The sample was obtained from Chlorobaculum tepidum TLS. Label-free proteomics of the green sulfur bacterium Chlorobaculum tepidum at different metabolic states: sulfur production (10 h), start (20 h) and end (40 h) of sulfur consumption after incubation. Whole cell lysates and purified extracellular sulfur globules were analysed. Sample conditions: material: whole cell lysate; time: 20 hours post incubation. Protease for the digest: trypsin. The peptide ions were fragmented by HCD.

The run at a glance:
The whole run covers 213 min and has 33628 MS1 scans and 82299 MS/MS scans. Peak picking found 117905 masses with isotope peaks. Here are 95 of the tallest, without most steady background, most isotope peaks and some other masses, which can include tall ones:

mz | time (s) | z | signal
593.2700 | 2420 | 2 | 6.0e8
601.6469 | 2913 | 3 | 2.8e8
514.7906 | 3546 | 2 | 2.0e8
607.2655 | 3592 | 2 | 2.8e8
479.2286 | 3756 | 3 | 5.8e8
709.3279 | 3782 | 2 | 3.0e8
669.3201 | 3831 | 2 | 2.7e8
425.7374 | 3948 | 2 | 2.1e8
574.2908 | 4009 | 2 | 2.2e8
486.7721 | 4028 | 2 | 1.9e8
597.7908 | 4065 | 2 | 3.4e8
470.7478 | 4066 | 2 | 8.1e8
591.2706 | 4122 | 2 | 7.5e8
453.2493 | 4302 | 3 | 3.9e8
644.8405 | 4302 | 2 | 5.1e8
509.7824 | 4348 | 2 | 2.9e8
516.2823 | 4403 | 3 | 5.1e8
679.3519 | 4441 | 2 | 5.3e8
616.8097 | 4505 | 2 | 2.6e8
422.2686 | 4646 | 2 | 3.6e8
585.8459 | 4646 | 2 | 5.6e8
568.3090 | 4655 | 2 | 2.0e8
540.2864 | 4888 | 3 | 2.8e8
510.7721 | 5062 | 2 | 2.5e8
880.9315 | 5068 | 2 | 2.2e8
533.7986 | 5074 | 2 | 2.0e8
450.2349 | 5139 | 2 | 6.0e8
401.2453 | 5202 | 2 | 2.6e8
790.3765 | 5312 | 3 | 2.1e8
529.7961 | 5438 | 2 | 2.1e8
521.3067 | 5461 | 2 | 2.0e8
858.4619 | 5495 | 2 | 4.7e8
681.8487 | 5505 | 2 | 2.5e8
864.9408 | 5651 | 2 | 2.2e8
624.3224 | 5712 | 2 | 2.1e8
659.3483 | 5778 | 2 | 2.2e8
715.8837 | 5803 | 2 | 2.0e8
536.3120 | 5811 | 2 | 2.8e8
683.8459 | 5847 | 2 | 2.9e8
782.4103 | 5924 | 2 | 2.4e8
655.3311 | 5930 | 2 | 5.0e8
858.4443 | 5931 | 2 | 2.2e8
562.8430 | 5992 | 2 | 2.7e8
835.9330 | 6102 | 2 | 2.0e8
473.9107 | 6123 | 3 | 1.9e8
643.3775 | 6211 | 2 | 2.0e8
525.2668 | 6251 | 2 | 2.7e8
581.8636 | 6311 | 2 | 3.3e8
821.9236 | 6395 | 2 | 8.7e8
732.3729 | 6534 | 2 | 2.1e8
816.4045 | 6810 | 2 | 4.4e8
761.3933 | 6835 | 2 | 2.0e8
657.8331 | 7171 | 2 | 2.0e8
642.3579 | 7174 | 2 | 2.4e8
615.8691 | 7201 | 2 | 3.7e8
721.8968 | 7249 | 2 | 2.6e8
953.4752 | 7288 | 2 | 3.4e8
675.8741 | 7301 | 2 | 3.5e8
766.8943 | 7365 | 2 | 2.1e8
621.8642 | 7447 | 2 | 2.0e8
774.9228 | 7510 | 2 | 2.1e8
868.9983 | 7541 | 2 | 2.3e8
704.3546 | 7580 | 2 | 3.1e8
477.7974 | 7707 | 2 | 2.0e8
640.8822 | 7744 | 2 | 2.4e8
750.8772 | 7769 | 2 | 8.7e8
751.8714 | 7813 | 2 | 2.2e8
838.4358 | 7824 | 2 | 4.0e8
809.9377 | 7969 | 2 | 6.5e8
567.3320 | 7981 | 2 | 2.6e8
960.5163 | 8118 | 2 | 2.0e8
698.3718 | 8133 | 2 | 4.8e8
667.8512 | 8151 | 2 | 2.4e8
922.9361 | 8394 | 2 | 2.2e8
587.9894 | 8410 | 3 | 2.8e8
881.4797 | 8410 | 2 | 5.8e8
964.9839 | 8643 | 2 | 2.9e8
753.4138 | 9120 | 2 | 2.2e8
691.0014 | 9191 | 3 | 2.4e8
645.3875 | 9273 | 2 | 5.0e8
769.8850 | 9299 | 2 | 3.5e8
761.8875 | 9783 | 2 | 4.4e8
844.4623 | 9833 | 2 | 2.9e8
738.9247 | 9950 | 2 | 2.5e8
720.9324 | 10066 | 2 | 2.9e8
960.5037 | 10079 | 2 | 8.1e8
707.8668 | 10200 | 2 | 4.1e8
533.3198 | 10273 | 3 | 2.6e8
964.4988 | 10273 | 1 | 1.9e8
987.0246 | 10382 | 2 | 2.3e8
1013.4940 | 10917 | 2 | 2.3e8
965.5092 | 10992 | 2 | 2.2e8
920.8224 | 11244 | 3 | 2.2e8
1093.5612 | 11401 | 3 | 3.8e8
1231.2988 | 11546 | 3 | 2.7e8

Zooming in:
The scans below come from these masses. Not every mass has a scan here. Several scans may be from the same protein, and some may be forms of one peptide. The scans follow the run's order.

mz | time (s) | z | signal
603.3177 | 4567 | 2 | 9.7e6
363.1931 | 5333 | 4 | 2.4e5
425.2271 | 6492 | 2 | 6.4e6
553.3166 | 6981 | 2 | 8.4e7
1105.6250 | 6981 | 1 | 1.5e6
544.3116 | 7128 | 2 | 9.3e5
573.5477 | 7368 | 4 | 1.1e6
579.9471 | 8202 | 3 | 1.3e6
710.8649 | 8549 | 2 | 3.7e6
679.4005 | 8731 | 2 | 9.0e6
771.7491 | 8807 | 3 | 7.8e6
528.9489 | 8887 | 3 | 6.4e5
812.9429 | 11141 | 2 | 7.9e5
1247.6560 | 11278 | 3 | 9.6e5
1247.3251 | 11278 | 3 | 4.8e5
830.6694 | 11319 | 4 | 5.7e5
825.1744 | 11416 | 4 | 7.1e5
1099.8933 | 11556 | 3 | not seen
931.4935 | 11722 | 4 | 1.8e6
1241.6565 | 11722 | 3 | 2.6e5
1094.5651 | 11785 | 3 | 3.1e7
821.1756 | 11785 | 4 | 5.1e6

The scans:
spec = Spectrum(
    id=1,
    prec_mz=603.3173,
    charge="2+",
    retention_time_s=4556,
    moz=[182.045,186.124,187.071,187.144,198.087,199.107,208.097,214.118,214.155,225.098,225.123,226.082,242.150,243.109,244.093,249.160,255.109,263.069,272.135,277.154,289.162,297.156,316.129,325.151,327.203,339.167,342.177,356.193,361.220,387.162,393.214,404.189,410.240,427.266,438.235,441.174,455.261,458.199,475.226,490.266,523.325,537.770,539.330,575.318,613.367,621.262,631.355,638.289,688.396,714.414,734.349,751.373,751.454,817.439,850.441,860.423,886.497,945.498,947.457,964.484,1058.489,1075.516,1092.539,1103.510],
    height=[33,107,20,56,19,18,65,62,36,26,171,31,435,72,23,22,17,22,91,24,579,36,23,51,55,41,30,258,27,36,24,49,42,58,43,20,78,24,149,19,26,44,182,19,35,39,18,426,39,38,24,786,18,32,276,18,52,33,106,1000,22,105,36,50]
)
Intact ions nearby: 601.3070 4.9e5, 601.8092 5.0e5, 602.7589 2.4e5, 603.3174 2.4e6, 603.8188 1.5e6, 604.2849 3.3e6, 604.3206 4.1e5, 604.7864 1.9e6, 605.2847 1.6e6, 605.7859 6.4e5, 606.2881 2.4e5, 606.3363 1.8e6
Peptide matches:
  LQNVLYADNR (prob. 99%)
Source protein: Polyphosphate kinase-2-related domain-containing protein (CT1082, Q8KDG8)
Matched peaks: [(186.124, "internal NV-CO"), (187.071, "internal AD"), (214.118, "internal NV"), (214.155, "a2"), (225.123, "b2-NH3"), (242.150, "b2"), (243.109, "internal QN"), (249.160, "internal LY-CO"), (272.135, "y2-NH3"), (277.154, "internal LY"), (289.162, "y2"), (327.203, "internal NVL"), (339.167, "b3-NH3"), (342.177, "internal QNV"), (356.193, "b3"), (387.162, "y3-NH3"), (404.189, "y3"), (427.266, "a4"), (438.235, "b4-NH3"), (455.261, "b4"), (458.199, "y4-NH3"), (475.226, "y4"), (490.266, "internal NVLY"), (537.770, "y9-H2O 2+"), (621.262, "y5-NH3"), (638.289, "y5"), (734.349, "y6-NH3"), (751.373, "y6"), (850.441, "y7"), (947.457, "y8-NH3"), (964.484, "y8"), (1075.516, "y9-NH3"), (1092.539, "y9")]
Probable second peptide in the scan: DM(+15.99)QELVDSVR (2+, m/z 604.28): b2 263.069, y3 361.220, y5 575.318, y6 688.396, y7 817.439, y8 945.498

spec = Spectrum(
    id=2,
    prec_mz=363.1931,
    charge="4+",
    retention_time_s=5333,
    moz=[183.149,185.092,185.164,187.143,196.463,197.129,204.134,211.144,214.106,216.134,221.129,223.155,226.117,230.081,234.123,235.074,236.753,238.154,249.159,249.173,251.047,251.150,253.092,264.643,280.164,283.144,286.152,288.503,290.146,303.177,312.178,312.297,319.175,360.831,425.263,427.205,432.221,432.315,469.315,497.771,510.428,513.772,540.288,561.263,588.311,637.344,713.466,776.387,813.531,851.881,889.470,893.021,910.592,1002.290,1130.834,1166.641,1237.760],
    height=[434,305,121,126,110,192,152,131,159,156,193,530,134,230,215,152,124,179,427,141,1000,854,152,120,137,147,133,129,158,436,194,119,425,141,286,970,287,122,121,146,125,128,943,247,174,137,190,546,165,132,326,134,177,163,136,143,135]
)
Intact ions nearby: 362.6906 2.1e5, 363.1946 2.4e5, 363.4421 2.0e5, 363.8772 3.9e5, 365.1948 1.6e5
Peptide matches:
  FYLHLSKEEQR (prob. 99%)
Source protein: Polyphosphate kinase-2-related domain-containing protein (CT1082, Q8KDG8)
Matched peaks: [(283.144, "a2"), (286.152, "y2-NH3"), (303.177, "y2"), (432.221, "y3"), (513.772, "y8 2+"), (561.263, "y4"), (776.387, "y6"), (889.470, "y7")]

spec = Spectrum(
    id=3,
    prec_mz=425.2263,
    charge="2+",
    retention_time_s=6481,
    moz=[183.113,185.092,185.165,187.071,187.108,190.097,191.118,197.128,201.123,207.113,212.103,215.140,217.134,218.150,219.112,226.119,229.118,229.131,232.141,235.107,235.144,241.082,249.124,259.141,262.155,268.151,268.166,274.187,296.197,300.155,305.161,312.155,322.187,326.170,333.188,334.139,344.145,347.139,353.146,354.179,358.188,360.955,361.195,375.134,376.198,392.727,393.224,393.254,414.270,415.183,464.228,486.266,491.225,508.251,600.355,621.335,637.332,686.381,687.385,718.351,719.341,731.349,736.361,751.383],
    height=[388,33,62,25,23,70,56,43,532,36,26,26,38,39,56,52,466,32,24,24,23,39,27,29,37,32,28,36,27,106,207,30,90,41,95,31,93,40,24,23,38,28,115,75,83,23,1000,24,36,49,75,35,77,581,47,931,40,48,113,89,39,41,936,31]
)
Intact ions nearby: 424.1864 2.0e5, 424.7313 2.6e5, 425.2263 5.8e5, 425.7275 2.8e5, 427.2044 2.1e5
Peptide matches:
  LDLDAFR (prob. 99%)
Source protein: Polyphosphate kinase-2-related domain-containing protein (CT1082, Q8KDG8)
Matched peaks: [(187.071, "internal DA"), (191.118, "internal AF-CO"), (201.123, "a2"), (219.112, "internal AF"), (229.118, "b2"), (300.155, "internal LDA"), (305.161, "y2-NH3"), (322.187, "y2"), (334.139, "internal DAF"), (344.145, "internal DLD"), (376.198, "y3-NH3"), (393.224, "y3"), (415.183, "internal DLDA"), (491.225, "y4-NH3"), (508.251, "y4"), (621.335, "y5"), (718.351, "y6-H2O"), (719.341, "y6-NH3"), (736.361, "y6")]

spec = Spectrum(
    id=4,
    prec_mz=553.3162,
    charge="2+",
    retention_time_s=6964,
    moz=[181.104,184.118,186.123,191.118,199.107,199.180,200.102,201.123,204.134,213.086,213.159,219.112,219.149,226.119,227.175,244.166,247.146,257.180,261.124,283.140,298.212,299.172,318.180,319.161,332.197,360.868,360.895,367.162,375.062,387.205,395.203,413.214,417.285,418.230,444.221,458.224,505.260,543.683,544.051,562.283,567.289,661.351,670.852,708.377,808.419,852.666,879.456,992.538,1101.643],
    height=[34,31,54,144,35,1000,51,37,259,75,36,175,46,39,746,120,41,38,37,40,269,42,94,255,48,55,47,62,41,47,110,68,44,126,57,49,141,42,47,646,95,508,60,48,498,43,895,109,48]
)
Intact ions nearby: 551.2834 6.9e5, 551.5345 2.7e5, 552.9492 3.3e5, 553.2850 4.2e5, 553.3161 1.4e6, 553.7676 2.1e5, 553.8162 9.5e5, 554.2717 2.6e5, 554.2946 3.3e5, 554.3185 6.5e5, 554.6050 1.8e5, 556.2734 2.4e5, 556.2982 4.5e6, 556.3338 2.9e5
Peptide matches:
  LLAFVGSVDGK (prob. 99%)
Source protein: Porphobilinogen deaminase (hemC, Q8KCJ4)
Matched peaks: [(186.123, "y2-H2O"), (191.118, "internal AF-CO"), (199.180, "a2"), (204.134, "y2"), (219.112, "internal AF"), (219.149, "internal FV-CO"), (227.175, "b2"), (247.146, "internal FV"), (298.212, "b3"), (318.180, "internal AFV"), (319.161, "y3"), (332.197, "internal LAF"), (418.230, "y4"), (505.260, "y5"), (562.283, "y6"), (661.351, "y7"), (808.419, "y8"), (879.456, "y9"), (992.538, "y10")]

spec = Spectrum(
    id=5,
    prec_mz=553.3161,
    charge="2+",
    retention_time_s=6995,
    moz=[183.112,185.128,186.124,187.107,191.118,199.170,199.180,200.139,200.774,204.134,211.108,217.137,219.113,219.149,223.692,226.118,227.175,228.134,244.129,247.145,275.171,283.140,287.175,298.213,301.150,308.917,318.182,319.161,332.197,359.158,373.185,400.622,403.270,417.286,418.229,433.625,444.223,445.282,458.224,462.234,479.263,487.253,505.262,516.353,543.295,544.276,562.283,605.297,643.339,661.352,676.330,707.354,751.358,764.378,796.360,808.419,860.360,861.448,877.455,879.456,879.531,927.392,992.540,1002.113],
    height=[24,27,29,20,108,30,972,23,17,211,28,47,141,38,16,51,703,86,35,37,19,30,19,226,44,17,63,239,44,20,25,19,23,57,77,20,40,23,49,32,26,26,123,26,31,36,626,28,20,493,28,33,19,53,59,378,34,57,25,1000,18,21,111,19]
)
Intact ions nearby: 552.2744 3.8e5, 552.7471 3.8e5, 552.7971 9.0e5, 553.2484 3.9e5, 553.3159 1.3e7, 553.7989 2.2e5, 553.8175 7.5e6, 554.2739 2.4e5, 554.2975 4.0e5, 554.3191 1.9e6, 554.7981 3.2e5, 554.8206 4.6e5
Same precursor as scan 4. Shared peaks include that scan's y3, y4, y5, y6, y7, y8, y9 and y10.
Peptide matches:
  LLAFVGSVDGK (prob. 99%)
Source protein: Porphobilinogen deaminase (hemC, Q8KCJ4)
Matched peaks: [(185.128, "internal LA"), (186.124, "y2-H2O"), (187.107, "y2-NH3"), (191.118, "internal AF-CO"), (199.180, "a2"), (204.134, "y2"), (219.113, "internal AF"), (219.149, "internal FV-CO"), (227.175, "b2"), (244.129, "y5-H2O 2+"), (247.145, "internal FV"), (298.213, "b3"), (301.150, "y3-H2O"), (318.182, "internal AFV"), (319.161, "y3"), (332.197, "internal LAF"), (359.158, "internal GSVD"), (417.286, "a4"), (418.229, "y4"), (445.282, "b4"), (487.253, "y5-H2O"), (505.262, "y5"), (544.276, "y6-H2O"), (562.283, "y6"), (643.339, "y7-H2O"), (661.352, "y7"), (808.419, "y8"), (861.448, "y9-H2O"), (879.456, "y9"), (992.540, "y10")]
Probable second peptide in the scan: LNIGPMGFAGK (2+, m/z 552.80): b2 228.134, y3 275.171, y5 479.263, y7 707.354, y8 764.378, y9 877.455

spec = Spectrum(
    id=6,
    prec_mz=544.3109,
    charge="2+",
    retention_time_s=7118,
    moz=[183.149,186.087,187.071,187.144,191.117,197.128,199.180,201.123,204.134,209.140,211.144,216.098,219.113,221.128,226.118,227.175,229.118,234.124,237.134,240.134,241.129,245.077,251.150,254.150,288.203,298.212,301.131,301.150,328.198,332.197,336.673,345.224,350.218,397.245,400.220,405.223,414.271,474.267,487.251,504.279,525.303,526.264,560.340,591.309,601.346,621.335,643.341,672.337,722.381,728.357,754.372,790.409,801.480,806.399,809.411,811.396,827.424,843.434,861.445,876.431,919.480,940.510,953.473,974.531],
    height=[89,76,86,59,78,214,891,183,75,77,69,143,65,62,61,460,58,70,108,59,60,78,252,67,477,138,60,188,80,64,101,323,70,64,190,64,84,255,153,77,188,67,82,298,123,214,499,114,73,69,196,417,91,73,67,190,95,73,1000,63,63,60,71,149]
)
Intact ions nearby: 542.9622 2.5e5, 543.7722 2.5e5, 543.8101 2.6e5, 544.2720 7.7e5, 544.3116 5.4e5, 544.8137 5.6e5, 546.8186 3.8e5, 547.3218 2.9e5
Compared with scan 5, the neutral mass is about 18.01 Da lighter. Recurring here: scan 5's b2, b3 and y2. Shifted by that mass: scan 5's y3 to 301.150, y4 to 400.220, y5 to 487.251, y7 to 643.341, y8 to 790.409.
Peptide matches:
  LLAFVGSVD(-18.01)GK (prob. 90%)
Source protein: Porphobilinogen deaminase (hemC, Q8KCJ4)
Matched peaks: [(191.117, "internal AF-CO"), (199.180, "a2"), (204.134, "y2"), (219.113, "internal AF"), (227.175, "b2"), (298.212, "b3"), (301.150, "y3"), (332.197, "internal LAF"), (400.220, "y4"), (487.251, "y5"), (526.264, "y6-H2O"), (643.341, "y7"), (790.409, "y8"), (843.434, "y9-H2O"), (861.445, "y9"), (974.531, "y10")]

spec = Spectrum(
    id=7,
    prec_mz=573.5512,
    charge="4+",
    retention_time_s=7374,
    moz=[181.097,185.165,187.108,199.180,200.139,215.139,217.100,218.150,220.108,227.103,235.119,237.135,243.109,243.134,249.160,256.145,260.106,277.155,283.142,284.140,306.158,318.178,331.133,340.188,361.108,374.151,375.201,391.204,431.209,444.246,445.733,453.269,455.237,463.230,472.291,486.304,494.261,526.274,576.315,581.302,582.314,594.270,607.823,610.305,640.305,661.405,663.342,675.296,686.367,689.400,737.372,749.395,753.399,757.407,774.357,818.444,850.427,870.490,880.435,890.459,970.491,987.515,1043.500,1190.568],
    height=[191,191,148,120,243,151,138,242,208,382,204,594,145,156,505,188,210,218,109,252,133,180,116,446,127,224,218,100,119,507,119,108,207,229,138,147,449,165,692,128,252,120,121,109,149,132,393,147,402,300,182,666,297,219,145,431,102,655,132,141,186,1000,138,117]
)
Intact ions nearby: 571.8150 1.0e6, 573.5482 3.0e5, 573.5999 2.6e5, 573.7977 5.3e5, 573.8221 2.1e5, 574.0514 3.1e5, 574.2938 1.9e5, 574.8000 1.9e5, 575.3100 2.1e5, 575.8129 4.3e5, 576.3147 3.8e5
Peptide matches:
  VHPEILEMQNIPHNLAHNGK (prob. 90%)
Source protein: Polyphosphate kinase-2-related domain-containing protein (CT1082, Q8KDG8)
Matched peaks: [(187.108, "y2-NH3"), (237.135, "b2"), (318.178, "y3"), (340.188, "internal PEI"), (374.151, "internal MQN"), (445.733, "y8 2+"), (453.269, "internal PEIL"), (455.237, "y4"), (463.230, "b4"), (494.261, "y9 2+"), (526.274, "y5"), (576.315, "b5"), (582.314, "internal PEILE"), (607.823, "y11 2+"), (661.405, "a6"), (663.342, "y12-NH3 2+"), (689.400, "b6"), (737.372, "y13 2+"), (753.399, "y7"), (818.444, "b7"), (890.459, "y8"), (970.491, "y9-NH3"), (987.515, "y9")]

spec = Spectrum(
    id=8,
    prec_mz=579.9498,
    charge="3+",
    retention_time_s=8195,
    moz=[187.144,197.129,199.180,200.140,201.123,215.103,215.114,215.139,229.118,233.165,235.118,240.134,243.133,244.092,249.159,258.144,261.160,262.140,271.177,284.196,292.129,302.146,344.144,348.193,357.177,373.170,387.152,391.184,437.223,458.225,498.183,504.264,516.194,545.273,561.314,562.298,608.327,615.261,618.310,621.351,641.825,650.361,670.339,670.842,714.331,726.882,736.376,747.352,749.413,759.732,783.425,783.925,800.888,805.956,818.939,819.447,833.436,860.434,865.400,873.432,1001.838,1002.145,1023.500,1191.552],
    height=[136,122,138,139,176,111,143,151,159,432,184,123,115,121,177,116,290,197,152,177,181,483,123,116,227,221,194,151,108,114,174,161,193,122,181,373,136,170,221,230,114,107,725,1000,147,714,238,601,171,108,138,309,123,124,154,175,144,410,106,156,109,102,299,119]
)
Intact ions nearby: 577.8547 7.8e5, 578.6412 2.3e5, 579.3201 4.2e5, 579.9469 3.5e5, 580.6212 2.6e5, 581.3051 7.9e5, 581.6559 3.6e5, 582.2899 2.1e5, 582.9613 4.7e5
Peptide matches:
  VGDDVEVYLENIEDK at M+1 (prob. 90%)
Source protein: 30S ribosomal protein S1 (rpsA, Q8KFN4)
Matched peaks: [(262.140, "y2"), (344.144, "internal DVE"), (357.177, "internal LEN"), (373.170, "y3-H2O"), (387.152, "b4"), (391.184, "y3"), (504.264, "y4"), (615.261, "b6"), (618.310, "y5"), (714.331, "b7"), (747.352, "y6"), (860.434, "y7"), (1023.500, "y8")]

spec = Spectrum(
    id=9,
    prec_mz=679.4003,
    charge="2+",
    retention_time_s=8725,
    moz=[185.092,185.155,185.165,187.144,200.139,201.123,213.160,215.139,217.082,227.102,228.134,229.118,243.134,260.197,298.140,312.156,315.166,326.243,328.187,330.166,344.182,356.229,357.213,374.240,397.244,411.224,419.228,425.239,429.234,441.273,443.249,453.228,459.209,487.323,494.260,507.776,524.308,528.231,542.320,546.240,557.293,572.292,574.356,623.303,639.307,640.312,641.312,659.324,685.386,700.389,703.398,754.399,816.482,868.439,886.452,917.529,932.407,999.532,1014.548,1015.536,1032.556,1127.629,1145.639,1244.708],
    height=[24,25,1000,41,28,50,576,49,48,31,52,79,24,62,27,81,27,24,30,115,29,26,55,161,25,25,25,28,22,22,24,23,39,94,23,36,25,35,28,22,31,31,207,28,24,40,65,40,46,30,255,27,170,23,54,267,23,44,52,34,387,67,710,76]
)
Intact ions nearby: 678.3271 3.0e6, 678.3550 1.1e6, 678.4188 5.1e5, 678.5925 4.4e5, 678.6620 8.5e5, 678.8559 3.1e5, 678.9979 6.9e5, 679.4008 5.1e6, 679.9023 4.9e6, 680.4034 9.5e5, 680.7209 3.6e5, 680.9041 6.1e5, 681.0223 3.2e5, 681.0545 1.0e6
Peptide matches:
  IVLDTLESLNLK (prob. 99%)
Source protein: Polyphosphate kinase-2-related domain-containing protein (CT1082, Q8KDG8)
Matched peaks: [(185.165, "a2"), (187.144, "internal TL-CO"), (200.139, "internal LN-CO"), (201.123, "internal SL"), (213.160, "b2"), (215.139, "internal TL"), (217.082, "internal DT"), (228.134, "internal LN"), (229.118, "internal LD"), (243.134, "internal LE"), (260.197, "y2"), (312.156, "internal LDT-H2O"), (315.166, "internal SLN"), (326.243, "b3"), (328.187, "internal VLD"), (330.166, "internal LDT"), (344.182, "internal TLE"), (356.229, "y3-H2O"), (357.213, "y3-NH3"), (374.240, "y3"), (429.234, "internal VLDT"), (441.273, "b4"), (443.249, "internal LDTL"), (459.209, "internal DTLE"), (487.323, "y4"), (507.776, "y9-H2O 2+"), (524.308, "b5-H2O"), (542.320, "b5"), (574.356, "y5"), (685.386, "y6-H2O"), (703.398, "y6"), (816.482, "y7"), (917.529, "y8"), (1014.548, "y9-H2O"), (1015.536, "y9-NH3"), (1032.556, "y9"), (1127.629, "y10-H2O"), (1145.639, "y10"), (1244.708, "y11")]

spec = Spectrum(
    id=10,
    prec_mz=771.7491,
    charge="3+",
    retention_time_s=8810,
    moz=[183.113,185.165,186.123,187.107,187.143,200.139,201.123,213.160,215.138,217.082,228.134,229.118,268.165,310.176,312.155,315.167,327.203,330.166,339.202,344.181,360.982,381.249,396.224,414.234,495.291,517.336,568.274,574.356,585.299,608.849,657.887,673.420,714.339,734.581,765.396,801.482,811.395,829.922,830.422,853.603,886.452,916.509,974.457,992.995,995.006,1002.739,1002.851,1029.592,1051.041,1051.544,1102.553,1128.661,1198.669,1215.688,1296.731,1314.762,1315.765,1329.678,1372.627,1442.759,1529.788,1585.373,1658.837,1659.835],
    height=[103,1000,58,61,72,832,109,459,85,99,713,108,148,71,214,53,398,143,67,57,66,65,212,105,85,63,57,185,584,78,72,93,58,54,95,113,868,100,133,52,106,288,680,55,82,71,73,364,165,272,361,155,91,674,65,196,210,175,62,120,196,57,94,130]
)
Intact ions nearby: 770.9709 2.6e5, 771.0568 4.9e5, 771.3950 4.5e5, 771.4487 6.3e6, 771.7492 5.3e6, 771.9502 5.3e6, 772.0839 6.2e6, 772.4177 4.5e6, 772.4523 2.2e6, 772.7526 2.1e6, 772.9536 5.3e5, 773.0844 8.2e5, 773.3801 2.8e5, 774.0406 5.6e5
Compared with scan 9, the neutral mass is about 955.44 Da heavier. Recurring here: that scan's b2. Shifted by that mass: scan 9's y3 to 1329.678 (y11 here), y4 to 1442.759 (y12 here), y5 to 1529.788 (y13 here), y6 to 1658.837 (y14 here).
Peptide matches:
  IVLDTLESLNLKYPEPSPER (prob. 99%)
Source protein: Polyphosphate kinase-2-related domain-containing protein (CT1082, Q8KDG8)
Matched peaks: [(183.113, "internal SL-H2O"), (185.165, "a2"), (187.143, "internal TL-CO"), (200.139, "internal LN-CO"), (201.123, "internal SL"), (213.160, "b2"), (215.138, "internal TL"), (217.082, "internal DT"), (228.134, "internal LN"), (229.118, "internal LD"), (312.155, "internal LDT-H2O"), (315.167, "internal SLN"), (330.166, "internal LDT"), (344.181, "internal TLE"), (568.274, "y5-NH3"), (585.299, "y5"), (714.339, "y6"), (765.396, "y13 2+"), (811.395, "y7"), (829.922, "y14 2+"), (830.422, "y14 2+ isotope"), (974.457, "y8"), (1051.041, "y18 2+"), (1051.544, "y18 2+ isotope"), (1102.553, "y9"), (1329.678, "y11"), (1442.759, "y12"), (1529.788, "y13"), (1658.837, "y14"), (1659.835, "y14 isotope")]

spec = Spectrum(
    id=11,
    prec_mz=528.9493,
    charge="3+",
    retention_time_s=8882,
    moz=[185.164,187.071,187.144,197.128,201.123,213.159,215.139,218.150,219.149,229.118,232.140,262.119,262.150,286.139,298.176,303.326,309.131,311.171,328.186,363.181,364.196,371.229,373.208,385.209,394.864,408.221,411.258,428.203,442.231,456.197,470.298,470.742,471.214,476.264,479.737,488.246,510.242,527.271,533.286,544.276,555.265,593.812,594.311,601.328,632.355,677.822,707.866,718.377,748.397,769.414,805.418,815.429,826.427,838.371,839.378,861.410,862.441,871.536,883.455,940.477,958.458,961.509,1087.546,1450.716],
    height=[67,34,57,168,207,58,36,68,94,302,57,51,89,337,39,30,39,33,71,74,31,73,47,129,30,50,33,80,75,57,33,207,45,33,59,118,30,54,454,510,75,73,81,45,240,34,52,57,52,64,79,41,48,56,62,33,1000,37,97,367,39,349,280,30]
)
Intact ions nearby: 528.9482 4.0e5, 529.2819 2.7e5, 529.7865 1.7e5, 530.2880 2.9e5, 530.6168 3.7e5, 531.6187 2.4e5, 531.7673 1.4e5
Peptide matches:
  GIDLVFGGGHVGLMGR (prob. 99%)
Source protein: Cytokinin riboside 5'-monophosphate phosphoribohydrolase (CT1272, Q8KCY5)
Matched peaks: [(185.164, "internal LV-CO"), (201.123, "internal ID-CO"), (213.159, "internal LV"), (229.118, "internal ID"), (232.140, "y2"), (262.119, "internal FGG"), (286.139, "b3"), (309.131, "internal GGGH"), (328.186, "internal DLV"), (363.181, "y3"), (385.209, "y7 2+"), (442.231, "y9 2+"), (470.742, "y10 2+"), (476.264, "y4"), (533.286, "y5"), (544.276, "y11 2+"), (593.812, "y12 2+"), (594.311, "y12 2+ isotope"), (632.355, "y6"), (707.866, "y14 2+"), (769.414, "y7"), (826.427, "y8"), (883.455, "y9"), (940.477, "y10"), (1087.546, "y11")]

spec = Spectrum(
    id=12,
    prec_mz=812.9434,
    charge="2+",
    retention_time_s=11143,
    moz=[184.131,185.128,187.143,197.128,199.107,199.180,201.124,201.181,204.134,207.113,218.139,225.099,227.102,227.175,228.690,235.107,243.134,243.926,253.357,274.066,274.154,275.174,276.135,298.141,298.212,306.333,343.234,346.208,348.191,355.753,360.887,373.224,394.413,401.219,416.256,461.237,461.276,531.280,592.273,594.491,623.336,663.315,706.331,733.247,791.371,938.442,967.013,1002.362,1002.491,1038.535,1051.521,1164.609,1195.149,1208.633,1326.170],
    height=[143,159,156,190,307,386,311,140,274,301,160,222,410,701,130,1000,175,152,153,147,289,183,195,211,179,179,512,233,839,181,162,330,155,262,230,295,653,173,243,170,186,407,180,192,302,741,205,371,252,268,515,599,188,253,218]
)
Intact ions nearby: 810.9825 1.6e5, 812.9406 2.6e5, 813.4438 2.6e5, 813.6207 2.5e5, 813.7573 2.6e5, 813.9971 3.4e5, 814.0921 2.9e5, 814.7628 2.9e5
Peptide matches:
  YAILLIFQAMDAAGK (prob. 99%)
Source protein: Polyphosphate kinase-2-related domain-containing protein (CT1082, Q8KDG8)
Matched peaks: [(185.128, "internal AI"), (199.180, "internal IL-CO"), (204.134, "y2"), (207.113, "a2"), (227.175, "internal IL"), (235.107, "b2"), (275.174, "y3"), (276.135, "internal FQ"), (298.212, "internal AIL"), (346.208, "y4"), (348.191, "b3"), (461.237, "y5"), (461.276, "b4"), (592.273, "y6"), (663.315, "y7"), (791.371, "y8"), (938.442, "y9"), (1051.521, "y10"), (1164.609, "y11")]

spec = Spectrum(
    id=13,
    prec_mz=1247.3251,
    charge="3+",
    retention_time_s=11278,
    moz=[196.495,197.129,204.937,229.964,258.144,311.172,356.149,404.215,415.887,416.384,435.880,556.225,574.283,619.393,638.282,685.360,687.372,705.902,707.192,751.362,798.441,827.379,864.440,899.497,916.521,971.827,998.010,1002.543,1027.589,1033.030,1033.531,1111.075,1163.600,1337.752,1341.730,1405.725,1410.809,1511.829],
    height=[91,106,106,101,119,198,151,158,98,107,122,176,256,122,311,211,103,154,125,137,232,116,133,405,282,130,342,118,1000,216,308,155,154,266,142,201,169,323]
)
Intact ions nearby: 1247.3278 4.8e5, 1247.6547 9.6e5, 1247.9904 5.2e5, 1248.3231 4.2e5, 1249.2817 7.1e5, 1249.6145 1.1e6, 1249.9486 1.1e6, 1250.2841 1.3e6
Peptide matches:
  TALRNELTKPVNTPEEAEAVGIELAEVLLSM(+15.99)GAEK at M+1 (prob. 90%)
Source protein: Porphobilinogen deaminase (hemC, Q8KCJ4)
Matched peaks: [(197.129, "internal PV"), (258.144, "y2-H2O"), (311.172, "internal PVN"), (404.215, "y4"), (556.225, "internal PEEAE"), (574.283, "y6-CH4SO"), (638.282, "y6"), (685.360, "b6"), (687.372, "y7-CH4SO"), (751.362, "y7"), (798.441, "b7"), (864.440, "y8"), (899.497, "b8"), (1027.589, "b9"), (1033.030, "b19 2+"), (1033.531, "b19 2+ isotope"), (1111.075, "b21 2+"), (1163.600, "y11"), (1337.752, "b12"), (1341.730, "y13-CH4SO"), (1405.725, "y13"), (1511.829, "y15-CH4SO")]

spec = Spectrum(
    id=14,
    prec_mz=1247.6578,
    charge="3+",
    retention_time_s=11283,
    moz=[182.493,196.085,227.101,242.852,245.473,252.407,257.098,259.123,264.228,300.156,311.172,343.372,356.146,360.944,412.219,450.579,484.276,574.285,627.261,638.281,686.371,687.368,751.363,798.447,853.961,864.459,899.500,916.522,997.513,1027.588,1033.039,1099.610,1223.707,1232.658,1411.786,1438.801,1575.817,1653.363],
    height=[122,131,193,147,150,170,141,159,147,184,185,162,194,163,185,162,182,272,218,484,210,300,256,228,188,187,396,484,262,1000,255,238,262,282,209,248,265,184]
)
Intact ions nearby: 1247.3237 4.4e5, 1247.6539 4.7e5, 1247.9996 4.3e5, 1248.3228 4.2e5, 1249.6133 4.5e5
Peptide matches:
  TALRNELTKPVNTPEEAEAVGIELAEVLLSM(+15.99)GAEK at M+2 (prob. 90%)
Source protein: Porphobilinogen deaminase (hemC, Q8KCJ4)
Matched peaks: [(227.101, "internal PE"), (300.156, "internal EAV"), (311.172, "internal PVN"), (356.146, "internal PEE"), (412.219, "internal PVNT"), (574.285, "y6-CH4SO"), (627.261, "internal PEEAEA"), (638.281, "y6"), (687.368, "y7-CH4SO"), (751.363, "y7"), (798.447, "b7"), (864.459, "y8"), (899.500, "b8"), (997.513, "b18 2+"), (1027.588, "b9"), (1033.039, "b19 2+"), (1223.707, "b11"), (1438.801, "b13"), (1575.817, "y15")]

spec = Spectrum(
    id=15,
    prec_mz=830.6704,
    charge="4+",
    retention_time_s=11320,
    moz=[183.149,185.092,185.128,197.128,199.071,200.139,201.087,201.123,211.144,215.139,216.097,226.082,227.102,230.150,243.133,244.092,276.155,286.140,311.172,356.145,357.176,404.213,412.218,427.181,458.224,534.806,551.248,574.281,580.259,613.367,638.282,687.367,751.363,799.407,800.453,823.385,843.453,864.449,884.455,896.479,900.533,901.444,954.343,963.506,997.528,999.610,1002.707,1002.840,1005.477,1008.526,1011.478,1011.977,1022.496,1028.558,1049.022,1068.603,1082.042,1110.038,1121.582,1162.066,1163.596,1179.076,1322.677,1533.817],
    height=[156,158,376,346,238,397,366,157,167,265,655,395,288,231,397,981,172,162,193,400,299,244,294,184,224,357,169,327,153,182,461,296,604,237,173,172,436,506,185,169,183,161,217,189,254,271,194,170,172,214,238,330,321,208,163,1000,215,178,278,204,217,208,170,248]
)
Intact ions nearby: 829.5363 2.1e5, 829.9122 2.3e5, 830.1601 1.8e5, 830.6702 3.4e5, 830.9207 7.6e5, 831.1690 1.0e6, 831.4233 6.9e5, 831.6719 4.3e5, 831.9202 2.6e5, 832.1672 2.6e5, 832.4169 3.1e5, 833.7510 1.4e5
Peptide matches:
  NELTKPVNTPEEAEAVGIELAEVLLSM(+15.99)GAEK with a sodium ion in place of a proton (+21.982 Da); the site is not settled (prob. 90%)
Source protein: Porphobilinogen deaminase (hemC, Q8KCJ4)
Matched peaks: [(216.097, "a2"), (226.082, "b2-H2O"), (244.092, "b2"), (276.155, "y2"), (311.172, "internal PVN"), (356.145, "internal PEE"), (357.176, "b3"), (404.213, "y4"), (412.218, "internal PVNT"), (427.181, "internal PEEA"), (458.224, "b4"), (551.248, "y5"), (574.281, "y6-CH4SO"), (638.282, "y6"), (687.367, "y7-CH4SO"), (751.363, "y7"), (799.407, "y15 2+"), (800.453, "y8-CH4SO"), (864.449, "y8"), (884.455, "y17 2+"), (896.479, "b8"), (997.528, "b9"), (1022.496, "b19 2+"), (1028.558, "y10-CH4SO"), (1049.022, "y20 2+"), (1162.066, "y22 2+"), (1163.596, "y11"), (1179.076, "b22 2+"), (1533.817, "y15-CH4SO")]

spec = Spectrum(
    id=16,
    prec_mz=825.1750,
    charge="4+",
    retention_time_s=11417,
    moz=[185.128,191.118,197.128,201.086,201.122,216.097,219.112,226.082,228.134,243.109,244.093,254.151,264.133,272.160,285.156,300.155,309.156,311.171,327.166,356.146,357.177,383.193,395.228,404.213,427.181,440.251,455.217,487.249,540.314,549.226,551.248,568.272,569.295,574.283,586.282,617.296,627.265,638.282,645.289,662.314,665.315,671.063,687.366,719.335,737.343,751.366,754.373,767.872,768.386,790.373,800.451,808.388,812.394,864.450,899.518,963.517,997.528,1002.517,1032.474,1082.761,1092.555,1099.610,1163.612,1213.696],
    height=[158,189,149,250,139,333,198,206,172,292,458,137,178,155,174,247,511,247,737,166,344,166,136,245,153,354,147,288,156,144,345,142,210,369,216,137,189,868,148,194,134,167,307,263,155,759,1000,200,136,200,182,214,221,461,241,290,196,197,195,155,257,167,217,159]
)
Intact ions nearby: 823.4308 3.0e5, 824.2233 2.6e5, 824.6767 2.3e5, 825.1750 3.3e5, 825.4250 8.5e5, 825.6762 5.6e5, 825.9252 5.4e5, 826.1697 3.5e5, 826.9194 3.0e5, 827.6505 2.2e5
Compared with scan 15, the neutral mass is about 21.98 Da lighter. Recurring here: scan 15's b2, b3, b9, y4, y5, y6, y7 and y8.
Peptide matches:
  NELTKPVNTPEEAEAVGIELAEVLLSM(+15.99)GAEK (prob. 90%)
Source protein: Porphobilinogen deaminase (hemC, Q8KCJ4)
Matched peaks: [(216.097, "a2"), (226.082, "b2-H2O"), (228.134, "internal AVG"), (244.093, "b2"), (300.155, "internal EAV"), (311.171, "internal PVN"), (356.146, "internal PEE"), (357.177, "b3"), (404.213, "y4"), (427.181, "internal PEEA"), (487.249, "y5-CH4SO"), (551.248, "y5"), (569.295, "b5-NH3"), (574.283, "y6-CH4SO"), (627.265, "internal PEEAEA"), (638.282, "y6"), (687.366, "y7-CH4SO"), (751.366, "y7"), (767.872, "b14-H2O 2+"), (800.451, "y8-CH4SO"), (812.394, "b15 2+"), (864.450, "y8"), (899.518, "y9-CH4SO"), (963.517, "y9"), (997.528, "b9"), (1092.555, "y10")]

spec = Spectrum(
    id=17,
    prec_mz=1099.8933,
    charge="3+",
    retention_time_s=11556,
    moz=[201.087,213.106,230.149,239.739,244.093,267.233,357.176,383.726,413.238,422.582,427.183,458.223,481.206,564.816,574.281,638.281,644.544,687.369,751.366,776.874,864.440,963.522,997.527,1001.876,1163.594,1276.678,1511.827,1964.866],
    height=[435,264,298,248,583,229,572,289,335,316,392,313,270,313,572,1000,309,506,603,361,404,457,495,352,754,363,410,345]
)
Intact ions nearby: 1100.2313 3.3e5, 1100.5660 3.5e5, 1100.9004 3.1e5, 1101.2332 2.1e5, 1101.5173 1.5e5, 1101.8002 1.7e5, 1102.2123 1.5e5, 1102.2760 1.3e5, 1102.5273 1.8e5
The same neutral mass as scan 16, at another charge, but 2 min later. Shared peaks include scan 16's b2, b3, b9, y6, y7, y8 and y9.
Peptide matches:
  NELTKPVNTPEEAEAVGIELAEVLLSM(+15.99)GAEK (prob. 90%)
Source protein: Porphobilinogen deaminase (hemC, Q8KCJ4)
Matched peaks: [(201.087, "internal EA"), (230.149, "internal TK"), (244.093, "b2"), (357.176, "b3"), (413.238, "internal GIEL"), (427.183, "internal PEEA"), (458.223, "b4"), (574.281, "y6-CH4SO"), (638.281, "y6"), (687.369, "y7-CH4SO"), (751.366, "y7"), (776.874, "b14 2+"), (864.440, "y8"), (963.522, "y9"), (997.527, "b9"), (1163.594, "y11"), (1276.678, "y12"), (1511.827, "y15-CH4SO")]

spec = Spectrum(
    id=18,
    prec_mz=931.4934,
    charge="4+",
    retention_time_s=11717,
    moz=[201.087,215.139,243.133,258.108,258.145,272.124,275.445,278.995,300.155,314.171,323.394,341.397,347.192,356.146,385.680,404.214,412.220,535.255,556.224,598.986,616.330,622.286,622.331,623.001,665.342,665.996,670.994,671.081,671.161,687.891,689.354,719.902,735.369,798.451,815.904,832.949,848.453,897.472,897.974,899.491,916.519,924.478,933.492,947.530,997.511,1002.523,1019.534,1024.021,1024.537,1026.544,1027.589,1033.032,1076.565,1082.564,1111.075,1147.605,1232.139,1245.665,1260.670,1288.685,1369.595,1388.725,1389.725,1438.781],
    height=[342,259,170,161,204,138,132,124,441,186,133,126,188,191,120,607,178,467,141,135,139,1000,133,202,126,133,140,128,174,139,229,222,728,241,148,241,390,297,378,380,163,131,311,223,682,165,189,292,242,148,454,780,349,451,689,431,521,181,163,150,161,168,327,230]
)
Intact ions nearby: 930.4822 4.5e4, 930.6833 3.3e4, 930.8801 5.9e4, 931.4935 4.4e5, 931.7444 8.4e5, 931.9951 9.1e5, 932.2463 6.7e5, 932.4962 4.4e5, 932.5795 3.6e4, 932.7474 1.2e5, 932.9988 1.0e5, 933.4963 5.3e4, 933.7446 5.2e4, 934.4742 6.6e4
Peptide matches:
  TALRNELTKPVNTPEEAEAVGIELAEVLLSMGAEK (prob. 99%)
Source protein: Porphobilinogen deaminase (hemC, Q8KCJ4)
Matched peaks: [(201.087, "internal EA"), (215.139, "internal LT"), (243.133, "internal EL"), (258.108, "internal GAE"), (258.145, "y2-H2O"), (272.124, "internal AEA"), (300.155, "internal EAV"), (314.171, "internal ELA"), (347.192, "y3"), (356.146, "internal PEE"), (404.214, "y4"), (412.220, "internal PVNT"), (535.255, "y5"), (556.224, "internal PEEAE"), (622.286, "y6"), (622.331, "b17 3+"), (665.342, "b18 3+"), (719.902, "b13 2+"), (735.369, "y7"), (798.451, "b7"), (832.949, "b15 2+"), (848.453, "y8"), (897.472, "b16 2+"), (897.974, "b16 2+ isotope"), (899.491, "b8"), (924.478, "b17-NH3 2+"), (947.530, "y9"), (997.511, "b18 2+"), (1024.021, "b19-H2O 2+"), (1027.589, "b9"), (1033.032, "b19 2+"), (1076.565, "y10"), (1082.564, "b20 2+"), (1111.075, "b21 2+"), (1147.605, "y11"), (1232.139, "b23 2+"), (1288.685, "b24 2+"), (1388.725, "b26 2+"), (1389.725, "y13")]

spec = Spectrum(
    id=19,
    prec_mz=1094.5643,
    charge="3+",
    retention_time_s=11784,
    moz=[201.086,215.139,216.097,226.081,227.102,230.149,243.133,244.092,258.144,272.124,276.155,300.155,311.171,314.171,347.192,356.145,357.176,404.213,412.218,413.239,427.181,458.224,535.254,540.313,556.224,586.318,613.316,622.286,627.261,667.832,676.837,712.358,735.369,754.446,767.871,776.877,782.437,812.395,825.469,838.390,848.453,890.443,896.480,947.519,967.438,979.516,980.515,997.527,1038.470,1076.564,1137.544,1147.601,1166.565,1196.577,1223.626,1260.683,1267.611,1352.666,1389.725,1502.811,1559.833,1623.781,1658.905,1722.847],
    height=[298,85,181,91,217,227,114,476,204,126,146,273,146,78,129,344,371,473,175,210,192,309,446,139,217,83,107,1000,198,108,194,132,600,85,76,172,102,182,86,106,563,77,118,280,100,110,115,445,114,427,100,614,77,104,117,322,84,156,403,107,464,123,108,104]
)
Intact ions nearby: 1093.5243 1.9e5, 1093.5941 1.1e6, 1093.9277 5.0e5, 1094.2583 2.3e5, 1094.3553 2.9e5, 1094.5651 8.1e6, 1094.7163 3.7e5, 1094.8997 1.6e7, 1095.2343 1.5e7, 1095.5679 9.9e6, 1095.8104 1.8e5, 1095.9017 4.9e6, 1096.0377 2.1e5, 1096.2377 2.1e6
Against scan 17, the neutral mass is about 15.99 Da lighter. Shared peaks include that scan's b2, b3, b4, b9 and b14 2+. Moved by the same mass: that scan's y6 to 622.286, y7 to 735.369, y8 to 848.453, y9 to 947.519, y11 to 1147.601.
Peptide matches:
  NELTKPVNTPEEAEAVGIELAEVLLSMGAEK (prob. 99%)
Source protein: Porphobilinogen deaminase (hemC, Q8KCJ4)
Matched peaks: [(201.086, "internal EA"), (215.139, "internal LT"), (216.097, "a2"), (226.081, "b2-H2O"), (227.102, "internal PE"), (230.149, "internal TK"), (243.133, "internal EL"), (244.092, "b2"), (258.144, "y2-H2O"), (272.124, "internal AEA"), (276.155, "y2"), (300.155, "internal EAV"), (311.171, "internal PVN"), (314.171, "internal ELA"), (347.192, "y3"), (356.145, "internal PEE"), (357.176, "b3"), (404.213, "y4"), (412.218, "internal PVNT"), (413.239, "internal GIEL"), (427.181, "internal PEEA"), (458.224, "b4"), (535.254, "y5"), (556.224, "internal PEEAE"), (586.318, "b5"), (622.286, "y6"), (627.261, "internal PEEAEA"), (667.832, "b12-H2O 2+"), (676.837, "b12 2+"), (712.358, "b13 2+"), (735.369, "y7"), (754.446, "a7"), (767.871, "b14-H2O 2+"), (776.877, "b14 2+"), (782.437, "b7"), (812.395, "b15 2+"), (848.453, "y8"), (890.443, "b17 2+"), (896.480, "b8"), (947.519, "y9"), (979.516, "b9-H2O"), (980.515, "b9-H2O isotope"), (997.527, "b9"), (1076.564, "y10"), (1147.601, "y11"), (1223.626, "b11"), (1260.683, "y12"), (1352.666, "b12"), (1389.725, "y13"), (1502.811, "y14"), (1559.833, "y15"), (1623.781, "b15"), (1658.905, "y16"), (1722.847, "b16")]

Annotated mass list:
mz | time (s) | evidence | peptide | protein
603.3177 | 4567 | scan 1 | LQNVLYADNR | Polyphosphate kinase-2-related domain-containing protein (Q8KDG8)
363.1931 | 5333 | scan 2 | FYLHLSKEEQR | Polyphosphate kinase-2-related domain-containing protein (Q8KDG8)
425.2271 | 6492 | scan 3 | LDLDAFR | Polyphosphate kinase-2-related domain-containing protein (Q8KDG8)
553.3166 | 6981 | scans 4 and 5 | LLAFVGSVDGK | hemC
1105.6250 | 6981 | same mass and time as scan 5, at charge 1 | LLAFVGSVDGK | hemC
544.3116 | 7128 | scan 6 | LLAFVGSVD(-18.01)GK | hemC
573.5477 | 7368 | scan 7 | VHPEILEMQNIPHNLAHNGK | Polyphosphate kinase-2-related domain-containing protein (Q8KDG8)
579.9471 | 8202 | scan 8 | VGDDVEVYLENIEDK at M+1 | rpsA
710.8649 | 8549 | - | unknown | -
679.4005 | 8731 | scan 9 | IVLDTLESLNLK | Polyphosphate kinase-2-related domain-containing protein (Q8KDG8)
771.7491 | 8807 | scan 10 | IVLDTLESLNLKYPEPSPER | Polyphosphate kinase-2-related domain-containing protein (Q8KDG8)
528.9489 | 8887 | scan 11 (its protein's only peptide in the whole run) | GIDLVFGGGHVGLMGR | Cytokinin riboside 5'-monophosphate phosphoribohydrolase (Q8KCY5) (rests on one peptide)
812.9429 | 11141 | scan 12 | YAILLIFQAMDAAGK | Polyphosphate kinase-2-related domain-containing protein (Q8KDG8)
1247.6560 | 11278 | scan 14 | TALRNELTKPVNTPEEAEAVGIELAEVLLSM(+15.99)GAEK at M+2 | hemC
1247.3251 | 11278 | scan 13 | TALRNELTKPVNTPEEAEAVGIELAEVLLSM(+15.99)GAEK at M+1 | hemC
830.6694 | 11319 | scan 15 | NELTKPVNTPEEAEAVGIELAEVLLSM(+15.99)GAEK and a sodium ion in place of a proton (+21.982 Da), position not fixed by the fragments | hemC
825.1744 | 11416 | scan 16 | NELTKPVNTPEEAEAVGIELAEVLLSM(+15.99)GAEK | hemC
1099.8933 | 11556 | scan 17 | NELTKPVNTPEEAEAVGIELAEVLLSM(+15.99)GAEK | hemC
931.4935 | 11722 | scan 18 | TALRNELTKPVNTPEEAEAVGIELAEVLLSMGAEK | hemC
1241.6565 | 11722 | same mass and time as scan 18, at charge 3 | TALRNELTKPVNTPEEAEAVGIELAEVLLSMGAEK | hemC
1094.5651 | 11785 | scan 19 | NELTKPVNTPEEAEAVGIELAEVLLSMGAEK | hemC
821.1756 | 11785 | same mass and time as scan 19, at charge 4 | NELTKPVNTPEEAEAVGIELAEVLLSMGAEK | hemC

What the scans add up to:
- Scans 1, 2, 3, 7, 9, 10 and 12: 7 peptides of Polyphosphate kinase-2-related domain-containing protein (CT1082, Q8KDG8). These scans cover residues 3-9, 49-73, 136-155, 181-191 and 257-276 of its 294 residues.
- Scans 4, 5, 6, 13, 14, 15, 16, 17, 18 and 19: 3 peptides of Porphobilinogen deaminase (hemC, Q8KCJ4). These scans cover residues 258-303 of its 312 residues.